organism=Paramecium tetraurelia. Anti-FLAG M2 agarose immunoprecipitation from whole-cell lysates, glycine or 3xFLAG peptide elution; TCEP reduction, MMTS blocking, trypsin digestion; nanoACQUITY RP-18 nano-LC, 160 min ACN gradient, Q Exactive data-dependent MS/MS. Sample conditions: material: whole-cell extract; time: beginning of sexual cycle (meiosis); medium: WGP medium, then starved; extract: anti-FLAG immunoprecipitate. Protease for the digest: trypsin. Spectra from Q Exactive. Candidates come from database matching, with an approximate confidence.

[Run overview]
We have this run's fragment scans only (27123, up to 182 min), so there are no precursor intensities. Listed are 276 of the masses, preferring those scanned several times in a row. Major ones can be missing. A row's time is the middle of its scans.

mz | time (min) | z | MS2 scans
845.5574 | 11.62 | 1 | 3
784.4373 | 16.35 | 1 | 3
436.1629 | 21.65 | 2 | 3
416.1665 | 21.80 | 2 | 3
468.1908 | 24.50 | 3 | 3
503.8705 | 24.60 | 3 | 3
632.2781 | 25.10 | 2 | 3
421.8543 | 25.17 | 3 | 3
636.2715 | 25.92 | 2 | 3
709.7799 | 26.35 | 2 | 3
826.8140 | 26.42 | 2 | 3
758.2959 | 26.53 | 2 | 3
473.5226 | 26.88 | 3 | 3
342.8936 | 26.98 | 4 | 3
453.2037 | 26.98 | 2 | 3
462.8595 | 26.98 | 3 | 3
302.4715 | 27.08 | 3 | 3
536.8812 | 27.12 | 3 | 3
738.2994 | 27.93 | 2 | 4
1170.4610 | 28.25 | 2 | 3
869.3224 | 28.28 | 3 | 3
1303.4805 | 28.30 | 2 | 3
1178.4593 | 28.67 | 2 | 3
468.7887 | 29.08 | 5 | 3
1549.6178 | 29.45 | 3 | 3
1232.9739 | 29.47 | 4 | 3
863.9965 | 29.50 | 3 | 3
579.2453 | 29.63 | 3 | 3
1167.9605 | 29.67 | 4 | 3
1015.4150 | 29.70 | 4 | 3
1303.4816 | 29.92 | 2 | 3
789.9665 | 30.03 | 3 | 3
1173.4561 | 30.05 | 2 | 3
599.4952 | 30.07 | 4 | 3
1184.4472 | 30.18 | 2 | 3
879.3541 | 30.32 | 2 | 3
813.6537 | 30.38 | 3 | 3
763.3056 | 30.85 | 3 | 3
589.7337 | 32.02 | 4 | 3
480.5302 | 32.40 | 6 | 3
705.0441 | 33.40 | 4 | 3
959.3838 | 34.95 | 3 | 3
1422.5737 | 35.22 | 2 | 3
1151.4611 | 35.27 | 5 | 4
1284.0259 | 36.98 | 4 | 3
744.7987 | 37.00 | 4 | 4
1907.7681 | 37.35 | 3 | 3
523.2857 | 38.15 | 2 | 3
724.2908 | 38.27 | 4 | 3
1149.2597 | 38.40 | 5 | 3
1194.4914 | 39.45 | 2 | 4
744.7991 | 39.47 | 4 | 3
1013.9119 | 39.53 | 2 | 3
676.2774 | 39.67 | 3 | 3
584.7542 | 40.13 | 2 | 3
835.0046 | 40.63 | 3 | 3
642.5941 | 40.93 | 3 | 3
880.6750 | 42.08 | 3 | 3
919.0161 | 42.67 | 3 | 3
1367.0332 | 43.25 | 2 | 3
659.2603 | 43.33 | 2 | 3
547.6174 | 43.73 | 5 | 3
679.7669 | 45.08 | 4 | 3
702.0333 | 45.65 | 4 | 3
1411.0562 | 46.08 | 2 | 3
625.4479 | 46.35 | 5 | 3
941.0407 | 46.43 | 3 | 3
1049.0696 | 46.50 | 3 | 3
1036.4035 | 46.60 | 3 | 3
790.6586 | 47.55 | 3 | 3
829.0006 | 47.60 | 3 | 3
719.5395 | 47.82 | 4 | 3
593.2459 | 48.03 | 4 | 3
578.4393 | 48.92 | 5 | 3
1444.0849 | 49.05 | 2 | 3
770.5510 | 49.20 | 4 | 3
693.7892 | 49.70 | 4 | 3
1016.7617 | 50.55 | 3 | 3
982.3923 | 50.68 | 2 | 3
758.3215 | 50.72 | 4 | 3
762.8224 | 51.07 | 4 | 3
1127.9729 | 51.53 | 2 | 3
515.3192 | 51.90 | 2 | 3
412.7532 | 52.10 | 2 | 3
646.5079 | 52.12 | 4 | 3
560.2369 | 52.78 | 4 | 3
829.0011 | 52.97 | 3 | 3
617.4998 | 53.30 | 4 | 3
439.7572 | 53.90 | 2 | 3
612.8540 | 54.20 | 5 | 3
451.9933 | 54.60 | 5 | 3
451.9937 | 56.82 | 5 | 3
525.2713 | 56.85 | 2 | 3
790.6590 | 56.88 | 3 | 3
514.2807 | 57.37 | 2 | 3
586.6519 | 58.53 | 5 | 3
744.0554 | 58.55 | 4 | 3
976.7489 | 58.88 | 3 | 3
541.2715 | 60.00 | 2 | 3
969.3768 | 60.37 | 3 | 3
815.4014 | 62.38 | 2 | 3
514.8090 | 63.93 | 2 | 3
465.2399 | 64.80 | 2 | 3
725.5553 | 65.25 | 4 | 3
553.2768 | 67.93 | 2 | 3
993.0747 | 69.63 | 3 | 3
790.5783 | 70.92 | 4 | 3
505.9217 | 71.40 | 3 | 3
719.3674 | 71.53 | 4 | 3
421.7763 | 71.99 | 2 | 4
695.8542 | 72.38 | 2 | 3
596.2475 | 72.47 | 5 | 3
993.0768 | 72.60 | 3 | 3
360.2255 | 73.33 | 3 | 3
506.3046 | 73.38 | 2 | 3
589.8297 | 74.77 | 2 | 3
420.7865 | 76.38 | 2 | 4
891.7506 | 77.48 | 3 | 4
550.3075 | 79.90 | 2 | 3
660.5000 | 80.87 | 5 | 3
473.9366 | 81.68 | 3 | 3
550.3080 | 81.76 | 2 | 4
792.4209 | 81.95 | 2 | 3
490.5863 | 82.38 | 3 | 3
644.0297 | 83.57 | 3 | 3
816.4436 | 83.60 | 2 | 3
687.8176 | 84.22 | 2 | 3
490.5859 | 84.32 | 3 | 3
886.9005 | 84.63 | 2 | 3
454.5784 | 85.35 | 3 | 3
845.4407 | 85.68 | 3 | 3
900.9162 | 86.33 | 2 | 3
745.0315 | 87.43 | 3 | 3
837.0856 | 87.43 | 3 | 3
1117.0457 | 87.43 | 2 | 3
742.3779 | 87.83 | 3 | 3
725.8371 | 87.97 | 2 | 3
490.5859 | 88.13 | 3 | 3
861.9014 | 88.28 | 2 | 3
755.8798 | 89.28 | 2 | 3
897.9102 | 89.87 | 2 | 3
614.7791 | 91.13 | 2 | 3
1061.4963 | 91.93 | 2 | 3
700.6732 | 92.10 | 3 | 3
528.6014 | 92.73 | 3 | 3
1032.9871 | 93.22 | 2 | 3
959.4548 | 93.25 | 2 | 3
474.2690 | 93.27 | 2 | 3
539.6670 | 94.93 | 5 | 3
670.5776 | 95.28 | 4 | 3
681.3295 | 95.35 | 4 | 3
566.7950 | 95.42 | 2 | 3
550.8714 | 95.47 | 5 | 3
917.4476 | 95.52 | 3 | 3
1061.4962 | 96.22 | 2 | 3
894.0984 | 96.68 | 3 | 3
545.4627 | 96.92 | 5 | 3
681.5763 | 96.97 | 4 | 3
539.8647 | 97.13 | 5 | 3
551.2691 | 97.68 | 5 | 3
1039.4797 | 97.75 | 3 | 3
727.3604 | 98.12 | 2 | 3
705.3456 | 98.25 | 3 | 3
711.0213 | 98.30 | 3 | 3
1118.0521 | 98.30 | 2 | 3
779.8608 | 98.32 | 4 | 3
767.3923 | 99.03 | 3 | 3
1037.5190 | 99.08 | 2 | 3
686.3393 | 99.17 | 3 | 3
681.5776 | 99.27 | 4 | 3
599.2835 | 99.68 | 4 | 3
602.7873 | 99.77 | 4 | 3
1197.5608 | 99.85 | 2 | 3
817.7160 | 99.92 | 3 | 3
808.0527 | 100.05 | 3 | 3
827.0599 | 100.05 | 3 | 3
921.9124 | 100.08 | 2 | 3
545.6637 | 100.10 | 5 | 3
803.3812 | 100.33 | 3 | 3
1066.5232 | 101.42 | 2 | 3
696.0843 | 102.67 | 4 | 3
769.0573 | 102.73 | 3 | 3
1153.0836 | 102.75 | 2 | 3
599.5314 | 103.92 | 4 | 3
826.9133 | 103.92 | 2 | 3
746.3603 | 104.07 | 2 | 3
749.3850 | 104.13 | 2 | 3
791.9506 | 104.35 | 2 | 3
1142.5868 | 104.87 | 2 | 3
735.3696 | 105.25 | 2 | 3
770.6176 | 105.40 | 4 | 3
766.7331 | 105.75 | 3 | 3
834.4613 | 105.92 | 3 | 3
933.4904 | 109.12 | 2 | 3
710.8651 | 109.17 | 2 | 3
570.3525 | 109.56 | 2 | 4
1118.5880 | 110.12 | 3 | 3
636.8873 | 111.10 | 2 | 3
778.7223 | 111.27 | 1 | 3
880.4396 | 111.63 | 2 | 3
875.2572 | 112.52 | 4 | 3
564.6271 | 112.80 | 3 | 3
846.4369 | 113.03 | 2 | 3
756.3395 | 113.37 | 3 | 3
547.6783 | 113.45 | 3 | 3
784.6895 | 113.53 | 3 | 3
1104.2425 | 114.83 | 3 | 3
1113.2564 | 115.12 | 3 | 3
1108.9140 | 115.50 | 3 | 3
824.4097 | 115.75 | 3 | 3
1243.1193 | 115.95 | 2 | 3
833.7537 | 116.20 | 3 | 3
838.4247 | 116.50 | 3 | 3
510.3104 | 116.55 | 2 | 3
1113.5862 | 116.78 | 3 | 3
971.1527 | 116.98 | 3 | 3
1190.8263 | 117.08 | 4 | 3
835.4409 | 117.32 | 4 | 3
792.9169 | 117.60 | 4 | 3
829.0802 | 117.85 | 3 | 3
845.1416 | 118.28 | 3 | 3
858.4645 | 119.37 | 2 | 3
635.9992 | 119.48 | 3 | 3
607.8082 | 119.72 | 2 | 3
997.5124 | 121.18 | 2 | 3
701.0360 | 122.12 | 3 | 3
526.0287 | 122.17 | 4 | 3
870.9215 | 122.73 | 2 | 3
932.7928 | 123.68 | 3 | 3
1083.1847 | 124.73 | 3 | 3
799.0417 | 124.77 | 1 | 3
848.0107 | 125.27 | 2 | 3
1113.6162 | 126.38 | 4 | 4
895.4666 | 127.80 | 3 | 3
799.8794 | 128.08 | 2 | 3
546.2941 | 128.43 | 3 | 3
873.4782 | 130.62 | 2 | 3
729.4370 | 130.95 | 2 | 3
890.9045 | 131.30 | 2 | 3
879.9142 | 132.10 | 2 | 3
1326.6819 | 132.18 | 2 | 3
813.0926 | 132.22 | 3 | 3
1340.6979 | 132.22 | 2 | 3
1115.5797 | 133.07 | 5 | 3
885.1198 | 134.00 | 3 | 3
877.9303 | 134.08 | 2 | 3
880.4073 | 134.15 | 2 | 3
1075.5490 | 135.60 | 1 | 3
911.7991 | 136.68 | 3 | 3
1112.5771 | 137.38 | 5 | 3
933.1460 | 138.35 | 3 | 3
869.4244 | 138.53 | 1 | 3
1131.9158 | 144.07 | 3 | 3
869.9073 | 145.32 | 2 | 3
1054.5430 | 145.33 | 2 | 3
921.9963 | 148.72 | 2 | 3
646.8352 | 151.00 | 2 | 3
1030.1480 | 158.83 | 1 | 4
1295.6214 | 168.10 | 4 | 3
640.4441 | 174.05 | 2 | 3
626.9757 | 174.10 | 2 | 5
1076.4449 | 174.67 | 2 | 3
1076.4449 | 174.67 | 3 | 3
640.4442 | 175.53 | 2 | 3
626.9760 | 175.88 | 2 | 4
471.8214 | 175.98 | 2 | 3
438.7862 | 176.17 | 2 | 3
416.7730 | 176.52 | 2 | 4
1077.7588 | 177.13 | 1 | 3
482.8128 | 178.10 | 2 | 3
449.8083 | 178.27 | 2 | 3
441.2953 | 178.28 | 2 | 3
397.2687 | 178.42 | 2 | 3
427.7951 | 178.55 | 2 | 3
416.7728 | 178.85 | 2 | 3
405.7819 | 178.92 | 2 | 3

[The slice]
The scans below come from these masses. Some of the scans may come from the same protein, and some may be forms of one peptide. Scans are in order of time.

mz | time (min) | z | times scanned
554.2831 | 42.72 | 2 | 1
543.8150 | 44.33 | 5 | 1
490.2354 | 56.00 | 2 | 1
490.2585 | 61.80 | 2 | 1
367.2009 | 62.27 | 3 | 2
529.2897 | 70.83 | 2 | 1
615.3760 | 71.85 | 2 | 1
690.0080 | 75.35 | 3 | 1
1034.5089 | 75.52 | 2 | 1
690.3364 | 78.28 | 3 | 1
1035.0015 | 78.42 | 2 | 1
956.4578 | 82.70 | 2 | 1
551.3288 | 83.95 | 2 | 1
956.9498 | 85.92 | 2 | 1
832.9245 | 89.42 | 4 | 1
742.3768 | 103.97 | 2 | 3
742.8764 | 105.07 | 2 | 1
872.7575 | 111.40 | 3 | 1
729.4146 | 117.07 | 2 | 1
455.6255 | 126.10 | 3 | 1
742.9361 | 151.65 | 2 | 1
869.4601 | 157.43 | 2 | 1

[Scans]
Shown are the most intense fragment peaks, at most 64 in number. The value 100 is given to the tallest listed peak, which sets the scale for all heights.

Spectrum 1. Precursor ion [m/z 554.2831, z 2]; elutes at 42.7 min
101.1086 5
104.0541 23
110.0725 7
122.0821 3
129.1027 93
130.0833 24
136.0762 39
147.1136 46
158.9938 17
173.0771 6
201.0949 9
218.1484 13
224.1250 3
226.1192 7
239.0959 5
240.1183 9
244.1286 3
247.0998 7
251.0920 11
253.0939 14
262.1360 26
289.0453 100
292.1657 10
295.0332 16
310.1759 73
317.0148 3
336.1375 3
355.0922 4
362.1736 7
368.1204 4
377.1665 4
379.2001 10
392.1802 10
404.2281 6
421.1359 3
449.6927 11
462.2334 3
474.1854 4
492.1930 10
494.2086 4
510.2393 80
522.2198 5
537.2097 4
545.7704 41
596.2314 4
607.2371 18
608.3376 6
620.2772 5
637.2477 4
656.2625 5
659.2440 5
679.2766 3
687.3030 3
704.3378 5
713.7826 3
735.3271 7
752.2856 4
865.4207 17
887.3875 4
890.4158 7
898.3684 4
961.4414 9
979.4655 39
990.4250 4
Ion assignments: 147.1136 -> y1 +K | 218.1484 -> y2 +A | 404.2281 -> y3 +W | 865.4207 -> y7 | 979.4655 -> y8 +N | 704.3378 -> b6 | 890.4158 -> b7 +W | 961.4414 -> b8 +A | 129.1027 -> y1-H2O | 226.1192 -> b2-NH3 | 687.3030 -> b6-NH3 | 101.1086 -> a1 | 545.7704 -> precursor-NH3^2
Call: KNEQGFWAK, 99%

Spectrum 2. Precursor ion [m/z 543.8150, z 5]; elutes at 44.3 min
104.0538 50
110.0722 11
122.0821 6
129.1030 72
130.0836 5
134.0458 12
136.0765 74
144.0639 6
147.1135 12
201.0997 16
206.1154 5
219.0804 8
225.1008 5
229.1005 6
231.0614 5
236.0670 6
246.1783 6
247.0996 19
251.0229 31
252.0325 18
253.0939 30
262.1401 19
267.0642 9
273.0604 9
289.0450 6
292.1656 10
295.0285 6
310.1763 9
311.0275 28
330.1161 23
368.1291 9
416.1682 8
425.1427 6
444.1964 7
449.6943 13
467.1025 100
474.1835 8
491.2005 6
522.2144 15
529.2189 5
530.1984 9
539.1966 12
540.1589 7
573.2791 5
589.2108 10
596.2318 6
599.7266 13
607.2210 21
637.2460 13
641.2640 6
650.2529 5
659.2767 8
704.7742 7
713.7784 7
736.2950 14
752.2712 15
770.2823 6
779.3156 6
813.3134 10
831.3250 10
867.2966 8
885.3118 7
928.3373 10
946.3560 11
Ion assignments: none
Call: unidentified

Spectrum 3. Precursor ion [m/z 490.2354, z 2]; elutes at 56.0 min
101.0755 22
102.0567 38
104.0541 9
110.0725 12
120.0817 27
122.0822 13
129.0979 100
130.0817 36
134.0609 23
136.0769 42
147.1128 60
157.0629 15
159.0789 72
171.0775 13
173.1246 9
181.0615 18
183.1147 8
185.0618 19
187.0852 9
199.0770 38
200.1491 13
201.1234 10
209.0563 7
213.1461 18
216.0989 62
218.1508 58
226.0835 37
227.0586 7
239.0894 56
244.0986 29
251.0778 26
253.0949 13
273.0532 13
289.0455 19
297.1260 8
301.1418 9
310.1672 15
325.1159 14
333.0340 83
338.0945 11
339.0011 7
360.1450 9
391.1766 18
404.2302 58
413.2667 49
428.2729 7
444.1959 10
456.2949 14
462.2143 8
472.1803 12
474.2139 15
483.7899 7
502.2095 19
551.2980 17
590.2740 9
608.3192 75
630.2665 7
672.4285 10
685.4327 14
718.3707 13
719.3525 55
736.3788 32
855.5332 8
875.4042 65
Against scan 1, this peptide measures about 128.10 Da lighter. Shared peaks include that scan's y1, y2 and y3.
Ion assignments: 147.1128 -> y1 +K | 218.1508 -> y2 +A | 404.2302 -> y3 +W | 551.2980 -> y4 +F | 608.3192 -> y5 +G | 736.3788 -> y6 +Q | 201.1234 -> y2-NH3 | 719.3525 -> y6-NH3 | 226.0835 -> b2-H2O | 216.0989 -> a2 | 391.1766 -> int GFW | 462.2143 -> int GFWA | 120.0817 -> imm F
Call: NEQGFWAK, 99%

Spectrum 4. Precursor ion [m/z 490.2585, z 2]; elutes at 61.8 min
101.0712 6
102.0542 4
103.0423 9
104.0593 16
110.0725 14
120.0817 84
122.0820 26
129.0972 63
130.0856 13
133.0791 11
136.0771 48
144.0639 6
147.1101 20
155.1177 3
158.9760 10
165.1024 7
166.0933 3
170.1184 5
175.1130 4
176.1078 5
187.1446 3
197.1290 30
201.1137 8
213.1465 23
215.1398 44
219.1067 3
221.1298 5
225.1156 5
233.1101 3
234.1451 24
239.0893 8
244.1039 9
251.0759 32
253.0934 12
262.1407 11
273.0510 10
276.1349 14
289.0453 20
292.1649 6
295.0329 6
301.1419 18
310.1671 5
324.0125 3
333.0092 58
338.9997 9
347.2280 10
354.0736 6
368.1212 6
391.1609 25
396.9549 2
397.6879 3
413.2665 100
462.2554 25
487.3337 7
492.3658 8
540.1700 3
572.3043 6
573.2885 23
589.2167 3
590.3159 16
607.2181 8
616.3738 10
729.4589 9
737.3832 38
Ion assignments: 147.1101 -> y1 +K | 234.1451 -> y2 +S | 347.2280 -> y3 +I | 462.2554 -> y4 +D | 590.3159 -> y5 +Q | 737.3832 -> y6 +F | 130.0856 -> y1-NH3 | 572.3043 -> y5-H2O | 573.2885 -> y5-NH3 | 102.0542 -> a1 | 215.1398 -> a2 | 391.1609 -> int FQD | 101.0712 -> imm Q | 120.0817 -> imm F
Call: EIFQDISK, 95%

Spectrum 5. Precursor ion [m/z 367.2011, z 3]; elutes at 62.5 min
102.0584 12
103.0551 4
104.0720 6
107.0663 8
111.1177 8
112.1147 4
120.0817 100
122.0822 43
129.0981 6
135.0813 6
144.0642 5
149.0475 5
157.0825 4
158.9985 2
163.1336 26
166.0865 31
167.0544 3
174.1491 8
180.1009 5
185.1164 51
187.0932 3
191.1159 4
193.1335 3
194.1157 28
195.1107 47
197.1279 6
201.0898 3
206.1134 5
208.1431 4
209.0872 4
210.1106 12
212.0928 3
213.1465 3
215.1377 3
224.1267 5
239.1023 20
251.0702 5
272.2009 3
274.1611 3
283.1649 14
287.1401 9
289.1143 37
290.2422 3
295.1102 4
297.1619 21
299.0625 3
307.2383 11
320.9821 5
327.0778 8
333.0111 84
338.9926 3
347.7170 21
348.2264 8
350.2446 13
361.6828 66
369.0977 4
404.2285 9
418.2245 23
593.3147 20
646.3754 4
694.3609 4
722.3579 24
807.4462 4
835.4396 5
Ion assignments: 166.0865 -> y1 +F | 593.3147 -> b5 | 297.1619 -> b5^2 | 722.3579 -> b6 +E | 361.6828 -> b6^2 | 835.4396 -> b7 +L | 418.2245 -> b7^2 | 694.3609 -> a6 | 807.4462 -> a7 | 120.0817 -> imm F
Call: TTRPHELVF, 95%

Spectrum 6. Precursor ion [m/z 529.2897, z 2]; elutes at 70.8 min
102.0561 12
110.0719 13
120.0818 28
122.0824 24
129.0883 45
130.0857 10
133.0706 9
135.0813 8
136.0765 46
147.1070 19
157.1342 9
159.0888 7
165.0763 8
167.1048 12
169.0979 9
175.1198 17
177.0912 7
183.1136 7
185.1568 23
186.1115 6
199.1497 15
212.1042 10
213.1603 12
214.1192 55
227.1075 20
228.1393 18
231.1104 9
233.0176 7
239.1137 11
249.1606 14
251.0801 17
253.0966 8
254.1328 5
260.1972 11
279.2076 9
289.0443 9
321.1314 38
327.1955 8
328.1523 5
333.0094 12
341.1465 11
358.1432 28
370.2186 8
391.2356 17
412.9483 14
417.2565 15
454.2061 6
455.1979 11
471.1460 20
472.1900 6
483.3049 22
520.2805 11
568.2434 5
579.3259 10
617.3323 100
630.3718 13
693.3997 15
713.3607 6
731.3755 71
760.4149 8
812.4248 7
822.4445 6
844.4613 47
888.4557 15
Ion assignments: 260.1972 -> y2 +LK | 391.2356 -> y3 +M | 520.2805 -> y4 +E | 617.3323 -> y5 +P | 731.3755 -> y6 +N | 844.4613 -> y7 +I | 214.1192 -> b3 +GGV | 130.0857 -> y1-NH3 | 713.3607 -> y6-H2O | 341.1465 -> int NPE | 358.1432 -> int PEM | 472.1900 -> int NPEM | 102.0561 -> imm E
Call: GGVINPEMLK, 99%

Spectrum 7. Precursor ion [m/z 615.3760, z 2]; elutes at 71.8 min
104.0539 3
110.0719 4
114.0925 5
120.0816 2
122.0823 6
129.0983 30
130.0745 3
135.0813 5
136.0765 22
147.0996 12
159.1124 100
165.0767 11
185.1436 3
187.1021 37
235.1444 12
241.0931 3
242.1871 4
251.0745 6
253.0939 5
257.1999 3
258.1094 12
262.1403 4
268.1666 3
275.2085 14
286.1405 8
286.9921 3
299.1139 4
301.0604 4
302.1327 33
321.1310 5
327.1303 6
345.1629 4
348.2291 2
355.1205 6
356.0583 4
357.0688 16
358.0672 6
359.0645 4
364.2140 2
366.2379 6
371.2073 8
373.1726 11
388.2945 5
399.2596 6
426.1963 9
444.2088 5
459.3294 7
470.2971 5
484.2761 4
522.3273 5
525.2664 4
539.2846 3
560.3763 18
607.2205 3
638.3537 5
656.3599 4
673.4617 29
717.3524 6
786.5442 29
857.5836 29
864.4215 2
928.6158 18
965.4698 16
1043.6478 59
Ion assignments: 275.2085 -> y2 +KK | 388.2945 -> y3 +I | 459.3294 -> y4 +A | 560.3763 -> y5 +T | 673.4617 -> y6 +I | 786.5442 -> y7 +L | 857.5836 -> y8 +A | 928.6158 -> y9 +A | 1043.6478 -> y10 +D | 522.3273 -> y10^2 | 302.1327 -> b3 +SVD | 373.1726 -> b4 +A | 444.2088 -> b5 +A | 257.1999 -> y2-H2O | 426.1963 -> b5-H2O | 539.2846 -> b6-H2O | 159.1124 -> a2 | 242.1871 -> int IK | 258.1094 -> int DAA | 286.1405 -> int VDA | 399.2596 -> int ALIT
Call: SVDAALITAIKK, 99%

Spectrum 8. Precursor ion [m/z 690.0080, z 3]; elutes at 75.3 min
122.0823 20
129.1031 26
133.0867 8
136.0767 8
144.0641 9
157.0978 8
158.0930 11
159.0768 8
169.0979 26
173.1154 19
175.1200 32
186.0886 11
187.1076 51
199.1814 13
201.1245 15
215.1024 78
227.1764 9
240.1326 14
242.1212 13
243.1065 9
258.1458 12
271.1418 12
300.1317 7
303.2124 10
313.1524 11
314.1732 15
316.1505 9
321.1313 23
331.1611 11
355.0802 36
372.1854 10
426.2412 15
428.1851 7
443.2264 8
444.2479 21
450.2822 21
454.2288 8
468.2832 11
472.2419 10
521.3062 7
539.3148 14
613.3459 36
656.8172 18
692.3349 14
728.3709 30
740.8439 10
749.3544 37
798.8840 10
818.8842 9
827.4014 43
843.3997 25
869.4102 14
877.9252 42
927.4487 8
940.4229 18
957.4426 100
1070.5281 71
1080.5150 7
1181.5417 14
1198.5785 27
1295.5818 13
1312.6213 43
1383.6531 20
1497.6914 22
Ion assignments: 175.1200 -> y1 +R | 303.2124 -> y2 +K | 450.2822 -> y3 +F | 613.3459 -> y4 +Y | 728.3709 -> y5 +D | 843.3997 -> y6 +D | 957.4426 -> y7 +N | 1070.5281 -> y8 +I | 1198.5785 -> y9 +Q | 1312.6213 -> y10 +N | 656.8172 -> y10^2 | 1383.6531 -> y11 +A | 692.3349 -> y11^2 | 1497.6914 -> y12 +N | 749.3544 -> y12^2 | 798.8840 -> y13^2 +V | 827.4014 -> y14^2 +G | 877.9252 -> y15^2 +T | 927.4487 -> y16^2 +V | 215.1024 -> b2 +VD | 314.1732 -> b3 +V | 472.2419 -> b5 +TG | 158.0930 -> y1-NH3 | 940.4229 -> y7-NH3 | 1181.5417 -> y9-NH3 | 1295.5818 -> y10-NH3 | 740.8439 -> y12-NH3^2 | 818.8842 -> y14-NH3^2 | 869.4102 -> y15-NH3^2 | 454.2288 -> b5-H2O | 187.1076 -> a2 | 444.2479 -> a5 | 129.1031 -> int GV-CO | 157.0978 -> int GV | 159.0768 -> int TG | 186.0886 -> int NA | 201.1245 -> int VT | 240.1326 -> int VTG-H2O | 243.1065 -> int NQ | 258.1458 -> int VTG | 271.1418 -> int GVN | 300.1317 -> int NAN | 316.1505 -> int DVT | 372.1854 -> int TGVN | 428.1851 -> int NANQ | 136.0767 -> imm Y
Call: VDVTGVNANQINDDYFKR, 99%

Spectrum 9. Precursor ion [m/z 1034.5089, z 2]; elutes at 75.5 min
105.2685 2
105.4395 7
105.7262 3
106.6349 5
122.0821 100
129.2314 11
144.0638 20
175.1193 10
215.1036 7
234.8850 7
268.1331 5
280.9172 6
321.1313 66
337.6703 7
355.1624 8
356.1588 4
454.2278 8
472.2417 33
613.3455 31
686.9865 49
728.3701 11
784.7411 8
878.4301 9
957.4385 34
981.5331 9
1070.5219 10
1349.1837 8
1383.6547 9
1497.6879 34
Same neutral mass as scan 8, at another charge and at about the same time. Shared peaks include scan 8's b5, y1, y4, y5, y7, y8, y11 and y12.
Ion assignments: 175.1193 -> y1 +R | 613.3455 -> y4 +YFK | 728.3701 -> y5 +D | 957.4385 -> y7 +ND | 1070.5219 -> y8 +I | 1383.6547 -> y11 +ANQ | 1497.6879 -> y12 +N | 215.1036 -> b2 +VD | 472.2417 -> b5 +VTG | 454.2278 -> b5-H2O
Call: VDVTGVNANQINDDYFKR, 99%

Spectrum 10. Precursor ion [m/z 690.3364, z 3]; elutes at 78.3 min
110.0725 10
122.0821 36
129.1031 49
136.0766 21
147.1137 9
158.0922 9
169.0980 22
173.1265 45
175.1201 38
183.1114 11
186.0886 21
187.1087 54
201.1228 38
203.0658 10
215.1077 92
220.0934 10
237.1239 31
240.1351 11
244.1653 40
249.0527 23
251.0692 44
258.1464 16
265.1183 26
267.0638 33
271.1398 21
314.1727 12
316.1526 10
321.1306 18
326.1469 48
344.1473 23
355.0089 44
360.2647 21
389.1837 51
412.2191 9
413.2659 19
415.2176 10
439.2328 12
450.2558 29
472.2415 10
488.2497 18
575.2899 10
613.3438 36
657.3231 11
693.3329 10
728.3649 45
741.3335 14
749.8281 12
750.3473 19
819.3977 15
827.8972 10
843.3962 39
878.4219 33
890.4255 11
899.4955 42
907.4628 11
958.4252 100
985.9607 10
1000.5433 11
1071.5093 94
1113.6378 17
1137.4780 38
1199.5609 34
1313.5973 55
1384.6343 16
Ion assignments: 175.1201 -> y1 +R | 613.3438 -> y4 +YFK | 728.3649 -> y5 +D | 843.3962 -> y6 +D | 958.4252 -> y7 +D | 1071.5093 -> y8 +I | 1199.5609 -> y9 +Q | 1313.5973 -> y10 +N | 1384.6343 -> y11 +A | 827.8972 -> y14^2 +GVN | 878.4219 -> y15^2 +T | 314.1727 -> b3 +VDV | 415.2176 -> b4 +T | 472.2415 -> b5 +G | 158.0922 -> y1-NH3 | 741.3335 -> y12-NH3^2 | 819.3977 -> y14-NH3^2 | 187.1087 -> a2 | 240.1351 -> int VTG-H2O | 258.1464 -> int VTG | 271.1398 -> int GVN | 344.1473 -> int IDD | 439.2328 -> int YFK | 136.0766 -> imm Y
Call: VDVTGVNANQIDDDYFKR, 99%

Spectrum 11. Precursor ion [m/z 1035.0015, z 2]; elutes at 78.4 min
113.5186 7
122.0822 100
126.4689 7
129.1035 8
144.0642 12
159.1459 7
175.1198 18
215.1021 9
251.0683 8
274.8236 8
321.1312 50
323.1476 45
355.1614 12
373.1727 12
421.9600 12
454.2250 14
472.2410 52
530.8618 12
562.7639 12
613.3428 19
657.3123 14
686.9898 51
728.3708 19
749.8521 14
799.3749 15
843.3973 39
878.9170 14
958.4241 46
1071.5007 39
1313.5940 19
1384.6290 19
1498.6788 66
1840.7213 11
The same neutral mass as scan 10, in a different charge state and at about the same time. The peaks in common include that scan's y1, y4, y5, y6, y7, y8, y10 and y11.
Ion assignments: 175.1198 -> y1 +R | 613.3428 -> y4 +YFK | 728.3708 -> y5 +D | 843.3973 -> y6 +D | 958.4241 -> y7 +D | 1071.5007 -> y8 +I | 1313.5940 -> y10 +NQ | 657.3123 -> y10^2 | 1384.6290 -> y11 +A | 1498.6788 -> y12 +N | 749.8521 -> y12^2 | 799.3749 -> y13^2 +V | 215.1021 -> b2 +VD | 472.2410 -> b5 +VTG | 454.2250 -> b5-H2O | 373.1727 -> int DVTG
Call: VDVTGVNANQIDDDYFKR, 99%

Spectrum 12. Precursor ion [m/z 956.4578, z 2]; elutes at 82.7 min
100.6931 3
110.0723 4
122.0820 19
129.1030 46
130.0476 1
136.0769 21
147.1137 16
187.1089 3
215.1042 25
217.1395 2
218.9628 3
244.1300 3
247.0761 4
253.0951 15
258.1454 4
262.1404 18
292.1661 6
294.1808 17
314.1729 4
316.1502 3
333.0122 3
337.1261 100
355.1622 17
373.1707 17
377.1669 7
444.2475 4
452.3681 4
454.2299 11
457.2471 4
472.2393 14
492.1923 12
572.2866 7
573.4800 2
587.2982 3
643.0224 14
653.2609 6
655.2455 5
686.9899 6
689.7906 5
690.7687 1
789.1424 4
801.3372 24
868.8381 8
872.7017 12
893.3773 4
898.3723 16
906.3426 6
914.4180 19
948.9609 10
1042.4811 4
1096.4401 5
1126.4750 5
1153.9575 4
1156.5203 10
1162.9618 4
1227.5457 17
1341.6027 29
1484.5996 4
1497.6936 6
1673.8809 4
Compared with scan 8, the neutral mass is about 156.10 Da lighter. Recurring here: that scan's b2, b3 and b5. Shifted by that mass: that scan's y2 to 147.1137 (y1 here), y3 to 294.1808 (y2 here), y4 to 457.2471 (y3 here), y7 to 801.3372 (y6 here), y8 to 914.4180 (y7 here).
Ion assignments: 147.1137 -> y1 +K | 294.1808 -> y2 +F | 457.2471 -> y3 +Y | 801.3372 -> y6 +NDD | 914.4180 -> y7 +I | 1042.4811 -> y8 +Q | 1156.5203 -> y9 +N | 1227.5457 -> y10 +A | 1341.6027 -> y11 +N | 1497.6936 -> y13 +GV | 215.1042 -> b2 +VD | 314.1729 -> b3 +V | 472.2393 -> b5 +TG | 129.1030 -> y1-H2O | 454.2299 -> b5-H2O | 187.1089 -> a2 | 444.2475 -> a5 | 258.1454 -> int VTG | 316.1502 -> int DVT | 373.1707 -> int DVTG | 136.0769 -> imm Y
Call: VDVTGVNANQINDDYFK, 99%

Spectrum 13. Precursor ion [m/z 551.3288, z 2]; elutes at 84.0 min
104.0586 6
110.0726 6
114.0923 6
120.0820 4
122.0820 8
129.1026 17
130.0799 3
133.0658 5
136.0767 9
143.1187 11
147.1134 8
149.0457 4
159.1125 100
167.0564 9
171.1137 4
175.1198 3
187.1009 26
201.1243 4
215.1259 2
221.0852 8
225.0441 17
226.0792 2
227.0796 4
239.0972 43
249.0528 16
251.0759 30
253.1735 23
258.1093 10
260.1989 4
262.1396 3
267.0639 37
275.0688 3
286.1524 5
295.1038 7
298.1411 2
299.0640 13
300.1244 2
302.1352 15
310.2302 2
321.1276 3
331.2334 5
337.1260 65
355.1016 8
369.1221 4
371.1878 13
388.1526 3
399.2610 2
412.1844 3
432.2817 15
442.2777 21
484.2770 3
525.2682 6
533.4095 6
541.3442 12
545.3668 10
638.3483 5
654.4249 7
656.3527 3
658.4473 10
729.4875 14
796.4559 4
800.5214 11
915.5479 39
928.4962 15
Relative to scan 7, the neutral mass is about 128.09 Da lighter. The peaks in common include that scan's b3. Moved by the same mass: that scan's y2 to 147.1134 (y1 here), y3 to 260.1989 (y2 here), y4 to 331.2334 (y3 here), y5 to 432.2817 (y4 here), y6 to 545.3668 (y5 here).
Ion assignments: 147.1134 -> y1 +K | 260.1989 -> y2 +I | 331.2334 -> y3 +A | 432.2817 -> y4 +T | 545.3668 -> y5 +I | 658.4473 -> y6 +L | 729.4875 -> y7 +A | 800.5214 -> y8 +A | 915.5479 -> y9 +D | 302.1352 -> b3 +SVD | 129.1026 -> y1-H2O | 159.1125 -> a2 | 258.1093 -> int DAA | 399.2610 -> int ALIT
Call: SVDAALITAIK, 99%

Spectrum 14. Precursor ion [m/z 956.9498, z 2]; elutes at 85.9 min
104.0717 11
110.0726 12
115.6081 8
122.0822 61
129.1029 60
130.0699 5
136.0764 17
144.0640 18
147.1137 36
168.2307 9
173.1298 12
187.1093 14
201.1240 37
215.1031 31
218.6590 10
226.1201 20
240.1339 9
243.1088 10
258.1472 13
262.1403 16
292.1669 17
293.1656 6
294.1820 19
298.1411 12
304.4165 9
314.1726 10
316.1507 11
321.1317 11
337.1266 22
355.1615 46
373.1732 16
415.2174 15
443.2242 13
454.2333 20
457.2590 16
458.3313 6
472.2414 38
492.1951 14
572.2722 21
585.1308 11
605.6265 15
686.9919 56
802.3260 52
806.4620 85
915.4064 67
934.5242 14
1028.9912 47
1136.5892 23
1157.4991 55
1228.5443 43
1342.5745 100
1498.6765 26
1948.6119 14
Compared with scan 10, the neutral mass is about 156.10 Da lighter. The peaks in common include that scan's b3, b4 and b5. Moved by the same mass: that scan's y5 to 572.2722 (y4 here), y7 to 802.3260 (y6 here), y8 to 915.4064 (y7 here), y10 to 1157.4991 (y9 here), y11 to 1228.5443 (y10 here).
Ion assignments: 147.1137 -> y1 +K | 294.1820 -> y2 +F | 572.2722 -> y4 +DY | 802.3260 -> y6 +DD | 915.4064 -> y7 +I | 1157.4991 -> y9 +NQ | 1228.5443 -> y10 +A | 1342.5745 -> y11 +N | 1498.6765 -> y13 +GV | 215.1031 -> b2 +VD | 314.1726 -> b3 +V | 415.2174 -> b4 +T | 472.2414 -> b5 +G | 129.1029 -> y1-H2O | 454.2333 -> b5-H2O | 187.1093 -> a2 | 173.1298 -> int VT-CO | 201.1240 -> int VT | 240.1339 -> int VTG-H2O | 243.1088 -> int NQ | 258.1472 -> int VTG | 298.1411 -> int DVT-H2O | 316.1507 -> int DVT | 373.1732 -> int DVTG | 136.0764 -> imm Y
Call: VDVTGVNANQIDDDYFK, 99%

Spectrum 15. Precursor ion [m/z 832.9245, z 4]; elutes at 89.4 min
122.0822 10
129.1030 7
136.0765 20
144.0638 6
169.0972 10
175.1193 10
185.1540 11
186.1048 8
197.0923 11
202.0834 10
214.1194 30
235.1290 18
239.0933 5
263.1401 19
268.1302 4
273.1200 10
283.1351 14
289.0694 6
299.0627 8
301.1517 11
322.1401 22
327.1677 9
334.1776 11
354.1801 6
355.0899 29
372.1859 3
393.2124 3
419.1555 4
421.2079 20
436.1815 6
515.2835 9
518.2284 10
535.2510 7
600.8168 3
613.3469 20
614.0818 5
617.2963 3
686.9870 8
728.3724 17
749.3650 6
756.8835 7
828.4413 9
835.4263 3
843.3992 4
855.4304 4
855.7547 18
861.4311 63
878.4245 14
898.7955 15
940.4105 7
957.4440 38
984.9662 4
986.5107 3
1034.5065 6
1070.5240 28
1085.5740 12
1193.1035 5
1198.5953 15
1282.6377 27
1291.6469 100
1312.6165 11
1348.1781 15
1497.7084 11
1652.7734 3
Compared with scan 9, this peptide measures about 1260.67 Da heavier. The peaks in common include scan 9's y1, y4, y5, y7, y8 and y12.
Ion assignments: 175.1193 -> y1 +R | 613.3469 -> y4 +YFK | 728.3724 -> y5 +D | 843.3992 -> y6 +D | 957.4440 -> y7 +N | 1070.5240 -> y8 +I | 1198.5953 -> y9 +Q | 1312.6165 -> y10 +N | 1497.7084 -> y12 +NA | 749.3650 -> y12^2 | 984.9662 -> y17^2 | 1034.5065 -> y18^2 +V | 1291.6469 -> y23^2 | 861.4311 -> y23^3 | 1348.1781 -> y24^2 +I | 986.5107 -> y26^3 +YV | 214.1194 -> b2 +VN | 301.1517 -> b3 +S | 372.1859 -> b4 +A | 535.2510 -> b5 +Y | 940.4105 -> y7-NH3 | 1282.6377 -> y23-H2O^2 | 197.0923 -> b2-NH3 | 283.1351 -> b3-H2O | 354.1801 -> b4-H2O | 518.2284 -> b5-NH3 | 617.2963 -> b6-NH3 | 202.0834 -> int NS | 263.1401 -> int YV | 273.1200 -> int NSA | 322.1401 -> int SAY | 334.1776 -> int AYV | 421.2079 -> int SAYV | 436.1815 -> int NSAY | 515.2835 -> int PTSTK | 136.0765 -> imm Y
Call: VNSAYVIPTSTKVDVTGVNANQINDDYFKR, 99%

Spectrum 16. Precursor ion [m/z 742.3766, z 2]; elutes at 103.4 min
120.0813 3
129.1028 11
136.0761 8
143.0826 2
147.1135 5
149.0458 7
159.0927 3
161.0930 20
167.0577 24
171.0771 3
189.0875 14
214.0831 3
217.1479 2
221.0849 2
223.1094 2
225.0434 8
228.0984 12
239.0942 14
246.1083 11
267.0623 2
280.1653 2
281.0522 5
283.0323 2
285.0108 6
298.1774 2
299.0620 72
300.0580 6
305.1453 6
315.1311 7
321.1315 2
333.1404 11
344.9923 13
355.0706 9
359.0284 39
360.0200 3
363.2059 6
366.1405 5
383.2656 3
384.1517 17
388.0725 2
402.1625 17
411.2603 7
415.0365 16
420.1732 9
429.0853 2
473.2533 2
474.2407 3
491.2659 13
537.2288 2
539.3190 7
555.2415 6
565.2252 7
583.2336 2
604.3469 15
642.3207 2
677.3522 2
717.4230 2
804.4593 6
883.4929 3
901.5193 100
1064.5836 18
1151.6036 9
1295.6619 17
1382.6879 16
Ion assignments: 1064.5836 -> y9 | 1151.6036 -> y10 +S | 1295.6619 -> y12 +SG | 1382.6879 -> y13 +S | 189.0875 -> b2 +TS | 333.1404 -> b4 +SG | 420.1732 -> b5 +S | 171.0771 -> b2-H2O | 315.1311 -> b4-H2O | 402.1625 -> b5-H2O | 161.0930 -> a2 | 305.1453 -> a4
Call: TSSGSRHRPASGQR, 35%

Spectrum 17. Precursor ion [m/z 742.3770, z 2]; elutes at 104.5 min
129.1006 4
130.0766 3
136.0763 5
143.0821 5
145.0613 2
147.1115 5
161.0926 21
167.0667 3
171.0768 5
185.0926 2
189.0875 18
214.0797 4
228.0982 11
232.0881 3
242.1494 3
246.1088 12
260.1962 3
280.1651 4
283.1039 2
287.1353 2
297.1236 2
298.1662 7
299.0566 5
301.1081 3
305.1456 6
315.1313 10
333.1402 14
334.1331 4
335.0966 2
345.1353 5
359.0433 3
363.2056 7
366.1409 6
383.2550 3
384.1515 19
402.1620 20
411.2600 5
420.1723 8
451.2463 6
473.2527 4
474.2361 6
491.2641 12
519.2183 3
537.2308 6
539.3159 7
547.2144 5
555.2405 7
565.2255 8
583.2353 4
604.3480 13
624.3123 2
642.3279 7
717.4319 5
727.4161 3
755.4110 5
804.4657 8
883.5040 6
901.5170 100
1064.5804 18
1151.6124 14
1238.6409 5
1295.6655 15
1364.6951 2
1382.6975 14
Ion assignments: 1064.5804 -> y9 | 1151.6124 -> y10 +S | 1295.6655 -> y12 +SG | 1382.6975 -> y13 +S | 189.0875 -> b2 +TS | 333.1402 -> b4 +SG | 420.1723 -> b5 +S | 1364.6951 -> y13-H2O | 171.0768 -> b2-H2O | 315.1313 -> b4-H2O | 402.1620 -> b5-H2O | 161.0926 -> a2 | 305.1456 -> a4
Call: TSSGSRHRPASGQR, 30%; else TSGSSRHRPASGQR, 5%
These differ by one swap of neighbours.

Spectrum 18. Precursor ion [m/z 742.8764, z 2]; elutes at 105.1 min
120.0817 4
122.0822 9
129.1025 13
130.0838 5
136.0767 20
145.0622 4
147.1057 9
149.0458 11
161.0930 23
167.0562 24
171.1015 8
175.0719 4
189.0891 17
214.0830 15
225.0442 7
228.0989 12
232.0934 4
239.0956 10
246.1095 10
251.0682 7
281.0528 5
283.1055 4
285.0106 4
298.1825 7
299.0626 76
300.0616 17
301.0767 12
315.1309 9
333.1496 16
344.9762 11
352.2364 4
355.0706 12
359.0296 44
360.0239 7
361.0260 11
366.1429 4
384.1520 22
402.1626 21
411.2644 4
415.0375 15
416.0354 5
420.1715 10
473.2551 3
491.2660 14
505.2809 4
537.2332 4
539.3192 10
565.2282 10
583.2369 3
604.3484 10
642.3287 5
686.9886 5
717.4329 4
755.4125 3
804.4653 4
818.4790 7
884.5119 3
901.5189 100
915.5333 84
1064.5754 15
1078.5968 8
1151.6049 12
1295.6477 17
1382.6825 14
Ion assignments: 1064.5754 -> y9 | 1151.6049 -> y10 +S | 1295.6477 -> y12 +SG | 1382.6825 -> y13 +S | 189.0891 -> b2 +TS | 420.1715 -> b5 +SGS | 315.1309 -> b4-H2O | 402.1626 -> b5-H2O | 161.0930 -> a2
Call: TSSGSRHRPASGQR isolated at M+1, 30%

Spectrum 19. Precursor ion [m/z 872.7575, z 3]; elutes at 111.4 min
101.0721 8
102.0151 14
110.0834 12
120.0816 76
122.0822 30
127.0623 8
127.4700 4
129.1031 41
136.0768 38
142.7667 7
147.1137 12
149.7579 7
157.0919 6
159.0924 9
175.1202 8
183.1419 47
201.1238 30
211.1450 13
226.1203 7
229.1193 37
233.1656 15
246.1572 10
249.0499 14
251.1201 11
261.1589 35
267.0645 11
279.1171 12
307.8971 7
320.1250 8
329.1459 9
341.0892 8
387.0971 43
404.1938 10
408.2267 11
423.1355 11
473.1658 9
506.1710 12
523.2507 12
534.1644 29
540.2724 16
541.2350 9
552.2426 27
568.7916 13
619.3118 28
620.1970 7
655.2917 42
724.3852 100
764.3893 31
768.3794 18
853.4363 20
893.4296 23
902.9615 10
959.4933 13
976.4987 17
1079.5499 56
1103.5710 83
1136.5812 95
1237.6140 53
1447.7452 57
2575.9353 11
Ion assignments: 175.1202 -> y1 +R | 404.1938 -> y3 +ND | 655.2917 -> y5 +NH | 768.3794 -> y6 +L | 1079.5499 -> y9 +PTL | 1136.5812 -> y10 +G | 568.7916 -> y10^2 | 1237.6140 -> y11 +T | 619.3118 -> y11^2 | 1447.7452 -> y13 +PI | 724.3852 -> y13^2 | 853.4363 -> y16^2 +NGS | 902.9615 -> y17^2 +V | 976.4987 -> y18^2 +F | 387.0971 -> b4-H2O | 534.1644 -> b5-H2O | 211.1450 -> int PI | 233.1656 -> int FI-CO | 261.1589 -> int FI | 320.1250 -> int GDF | 408.2267 -> int FIF | 423.1355 -> int CGDF | 523.2507 -> int DFIF | 120.0816 -> imm F
Call: ECGDFIFVNGSPITGPTLLNHNDR, 90%

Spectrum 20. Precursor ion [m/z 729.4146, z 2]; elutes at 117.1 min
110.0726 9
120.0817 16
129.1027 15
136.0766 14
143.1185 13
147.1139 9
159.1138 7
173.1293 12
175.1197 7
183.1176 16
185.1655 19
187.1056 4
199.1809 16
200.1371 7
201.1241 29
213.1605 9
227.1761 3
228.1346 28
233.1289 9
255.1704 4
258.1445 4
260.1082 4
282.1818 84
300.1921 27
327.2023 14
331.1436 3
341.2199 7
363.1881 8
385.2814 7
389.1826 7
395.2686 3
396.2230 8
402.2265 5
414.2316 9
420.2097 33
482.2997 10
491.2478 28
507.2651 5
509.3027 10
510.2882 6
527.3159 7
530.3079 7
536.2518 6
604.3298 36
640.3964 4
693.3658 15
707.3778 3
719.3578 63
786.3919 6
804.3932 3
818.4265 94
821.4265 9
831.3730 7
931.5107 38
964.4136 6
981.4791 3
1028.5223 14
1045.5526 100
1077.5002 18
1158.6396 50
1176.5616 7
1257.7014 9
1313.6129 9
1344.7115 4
Ion assignments: 147.1139 -> y1 +K | 363.1881 -> y3 +SE | 420.2097 -> y4 +G | 491.2478 -> y5 +A | 604.3298 -> y6 +L | 719.3578 -> y7 +D | 818.4265 -> y8 +V | 931.5107 -> y9 +L | 1045.5526 -> y10 +N | 1158.6396 -> y11 +I | 1257.7014 -> y12 +V | 201.1241 -> b2 +LS | 300.1921 -> b3 +V | 527.3159 -> b5 +IN | 640.3964 -> b6 +L | 129.1027 -> y1-H2O | 258.1445 -> y2-H2O | 1028.5223 -> y10-NH3 | 282.1818 -> b3-H2O | 395.2686 -> b4-H2O | 509.3027 -> b5-H2O | 510.2882 -> b5-NH3 | 173.1293 -> a2 | 185.1655 -> int VI-CO | 213.1605 -> int VI | 228.1346 -> int IN | 327.2023 -> int VIN | 341.2199 -> int INL
Call: LSVINLVDLAGSEK, 99%

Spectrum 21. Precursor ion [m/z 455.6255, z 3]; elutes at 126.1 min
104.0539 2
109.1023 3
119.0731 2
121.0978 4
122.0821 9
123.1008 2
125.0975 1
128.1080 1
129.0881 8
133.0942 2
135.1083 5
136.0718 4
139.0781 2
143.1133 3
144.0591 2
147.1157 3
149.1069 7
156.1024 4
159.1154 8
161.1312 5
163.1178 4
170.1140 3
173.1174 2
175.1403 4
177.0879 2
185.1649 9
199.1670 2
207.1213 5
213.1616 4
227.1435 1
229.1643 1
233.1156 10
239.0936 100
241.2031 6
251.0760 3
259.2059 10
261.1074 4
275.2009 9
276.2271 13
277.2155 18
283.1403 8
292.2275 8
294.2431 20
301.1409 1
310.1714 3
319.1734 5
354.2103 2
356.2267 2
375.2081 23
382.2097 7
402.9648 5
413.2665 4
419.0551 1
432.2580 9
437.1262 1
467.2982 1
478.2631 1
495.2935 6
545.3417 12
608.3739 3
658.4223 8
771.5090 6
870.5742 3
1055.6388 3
Ion assignments: 319.1734 -> y3 +SGR | 432.2580 -> y4 +L | 545.3417 -> y5 +L | 658.4223 -> y6 +I | 771.5090 -> y7 +L | 870.5742 -> y8 +V | 213.1616 -> b2 +IV | 495.2935 -> b5 +PGQ | 478.2631 -> b5-NH3 | 185.1649 -> a2 | 467.2982 -> a5
Call: IVPGQVLILLSGR, 99%

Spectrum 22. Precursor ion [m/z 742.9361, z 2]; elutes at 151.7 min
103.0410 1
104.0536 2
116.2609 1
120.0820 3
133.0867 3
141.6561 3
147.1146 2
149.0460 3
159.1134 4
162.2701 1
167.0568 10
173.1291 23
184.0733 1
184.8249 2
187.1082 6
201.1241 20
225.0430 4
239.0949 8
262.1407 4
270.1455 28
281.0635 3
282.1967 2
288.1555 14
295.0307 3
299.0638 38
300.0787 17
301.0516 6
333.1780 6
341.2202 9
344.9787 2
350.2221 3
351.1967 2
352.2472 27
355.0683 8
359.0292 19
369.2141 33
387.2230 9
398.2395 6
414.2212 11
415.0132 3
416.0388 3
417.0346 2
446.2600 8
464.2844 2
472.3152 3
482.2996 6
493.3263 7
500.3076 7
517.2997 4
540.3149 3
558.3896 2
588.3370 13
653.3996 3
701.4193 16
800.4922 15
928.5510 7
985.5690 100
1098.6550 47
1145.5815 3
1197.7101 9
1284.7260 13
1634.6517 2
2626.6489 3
Ion assignments: 147.1146 -> y1 +K | 262.1407 -> y2 +D | 333.1780 -> y3 +A | 446.2600 -> y4 +L | 517.2997 -> y5 +A | 588.3370 -> y6 +A | 701.4193 -> y7 +I | 800.4922 -> y8 +V | 928.5510 -> y9 +Q | 985.5690 -> y10 +G | 1098.6550 -> y11 +L | 1197.7101 -> y12 +V | 201.1241 -> b2 +SL | 288.1555 -> b3 +S | 387.2230 -> b4 +V | 500.3076 -> b5 +L | 270.1455 -> b3-H2O | 369.2141 -> b4-H2O | 482.2996 -> b5-H2O | 173.1291 -> a2 | 472.3152 -> a5 | 159.1134 -> int SV-CO | 187.1082 -> int SV | 341.2202 -> int QVI | 398.2395 -> int VLGQ
Call: SLSVLGQVIAALADK, 99%

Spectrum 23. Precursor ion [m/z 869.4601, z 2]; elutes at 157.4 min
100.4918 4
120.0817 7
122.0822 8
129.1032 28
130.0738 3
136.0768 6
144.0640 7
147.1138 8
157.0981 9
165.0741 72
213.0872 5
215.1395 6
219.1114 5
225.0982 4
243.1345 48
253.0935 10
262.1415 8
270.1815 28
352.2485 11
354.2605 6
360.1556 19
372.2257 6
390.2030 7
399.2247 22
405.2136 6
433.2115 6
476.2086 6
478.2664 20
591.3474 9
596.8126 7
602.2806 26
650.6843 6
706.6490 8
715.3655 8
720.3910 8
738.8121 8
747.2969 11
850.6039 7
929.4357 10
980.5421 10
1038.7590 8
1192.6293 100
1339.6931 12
Ion assignments: 147.1138 -> y1 +K | 478.2664 -> y4 +MTV | 591.3474 -> y5 +L | 720.3910 -> y6 +E | 980.5421 -> y8 +FL | 1192.6293 -> y10 +PD | 596.8126 -> y10^2 | 1339.6931 -> y11 +F | 157.0981 -> b2 +GV | 270.1815 -> b3 +I | 399.2247 -> b4 +E | 129.1032 -> a2 | 213.0872 -> int PD | 215.1395 -> int IE-CO | 243.1345 -> int IE | 360.1556 -> int FPD | 390.2030 -> int IEF | 602.2806 -> int PDFLE | 715.3655 -> int PDFLEL | 120.0817 -> imm F
Call: GVIEFPDFLELMTVK, 99%

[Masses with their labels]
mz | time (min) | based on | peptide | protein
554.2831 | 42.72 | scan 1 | KNEQGFWAK | 60S ribosomal protein L6 (A0CYT3)
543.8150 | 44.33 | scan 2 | no label | -
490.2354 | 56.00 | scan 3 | NEQGFWAK | 60S ribosomal protein L6 (A0CYT3)
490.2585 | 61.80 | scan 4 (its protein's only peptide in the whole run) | EIFQDISK | TRAFD1/XAF1 zinc finger domain-containing protein (A0EH64) (rests on one peptide)
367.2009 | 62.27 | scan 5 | TTRPHELVF | 60S ribosomal protein L6 (A0CYT3)
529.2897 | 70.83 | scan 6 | GGVINPEMLK | Uncharacterized protein (A0E1E7)
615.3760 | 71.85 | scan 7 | SVDAALITAIKK | 60S ribosomal protein L6 (A0CYT3)
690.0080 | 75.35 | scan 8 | VDVTGVNANQINDDYFKR | 60S ribosomal protein L6 (A0CYT3)
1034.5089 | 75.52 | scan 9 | VDVTGVNANQINDDYFKR | 60S ribosomal protein L6 (A0CYT3)
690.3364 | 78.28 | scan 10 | VDVTGVNANQIDDDYFKR | 60S ribosomal protein L6 (A0CYT3) (or a close relative)
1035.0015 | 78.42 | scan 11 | VDVTGVNANQIDDDYFKR | 60S ribosomal protein L6 (A0CYT3) (or a close relative)
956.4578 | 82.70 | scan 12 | VDVTGVNANQINDDYFK | 60S ribosomal protein L6 (A0CYT3)
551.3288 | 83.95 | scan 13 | SVDAALITAIK | 60S ribosomal protein L6 (A0CYT3)
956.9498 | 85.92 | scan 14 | VDVTGVNANQIDDDYFK | 60S ribosomal protein L6 (A0CYT3) (or a close relative)
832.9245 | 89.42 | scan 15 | VNSAYVIPTSTKVDVTGVNANQINDDYFKR | 60S ribosomal protein L6 (A0CYT3)
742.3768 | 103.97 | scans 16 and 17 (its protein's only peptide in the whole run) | TSSGSRHRPASGQR (only a guess) | Peptidase S11 D-alanyl-D-alanine carboxypeptidase A N-terminal domain-containing protein (A0BYN8), if the peptide is right (rests on one peptide)
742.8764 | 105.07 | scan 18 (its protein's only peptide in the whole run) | TSSGSRHRPASGQR isolated at M+1 (only a guess) | Peptidase S11 D-alanyl-D-alanine carboxypeptidase A N-terminal domain-containing protein (A0BYN8), if the peptide is right (rests on one peptide)
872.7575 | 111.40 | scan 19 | ECGDFIFVNGSPITGPTLLNHNDR | Uncharacterized protein (A0E1E7)
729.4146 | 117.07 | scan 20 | LSVINLVDLAGSEK | Uncharacterized protein (A0E1E7)
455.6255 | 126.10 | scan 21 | IVPGQVLILLSGR | 60S ribosomal protein L6 (A0CYT3)
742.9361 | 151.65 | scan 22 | SLSVLGQVIAALADK | Uncharacterized protein (A0E1E7)
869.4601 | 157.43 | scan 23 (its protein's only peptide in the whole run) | GVIEFPDFLELMTVK | Ptcen2b (rests on one peptide)

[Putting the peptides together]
- Scans 1, 3, 5, 7, 8, 9, 10, 11, 12, 13, 14, 15 and 21: 11 peptides of 60S ribosomal protein L6 (GSPATT00011551001, A0CYT3). These scans cover residues 58-70, 103-132, 139-147, 172-183 and 200-208 of its 208 residues. 2 of the peptides could also come from a close relative.
- Scans 6, 19, 20 and 22: 4 peptides of Uncharacterized protein (GSPATT00022283001, A0E1E7). These scans cover residues 247-260, 280-294, 392-401 and 518-541 of its 1127 residues.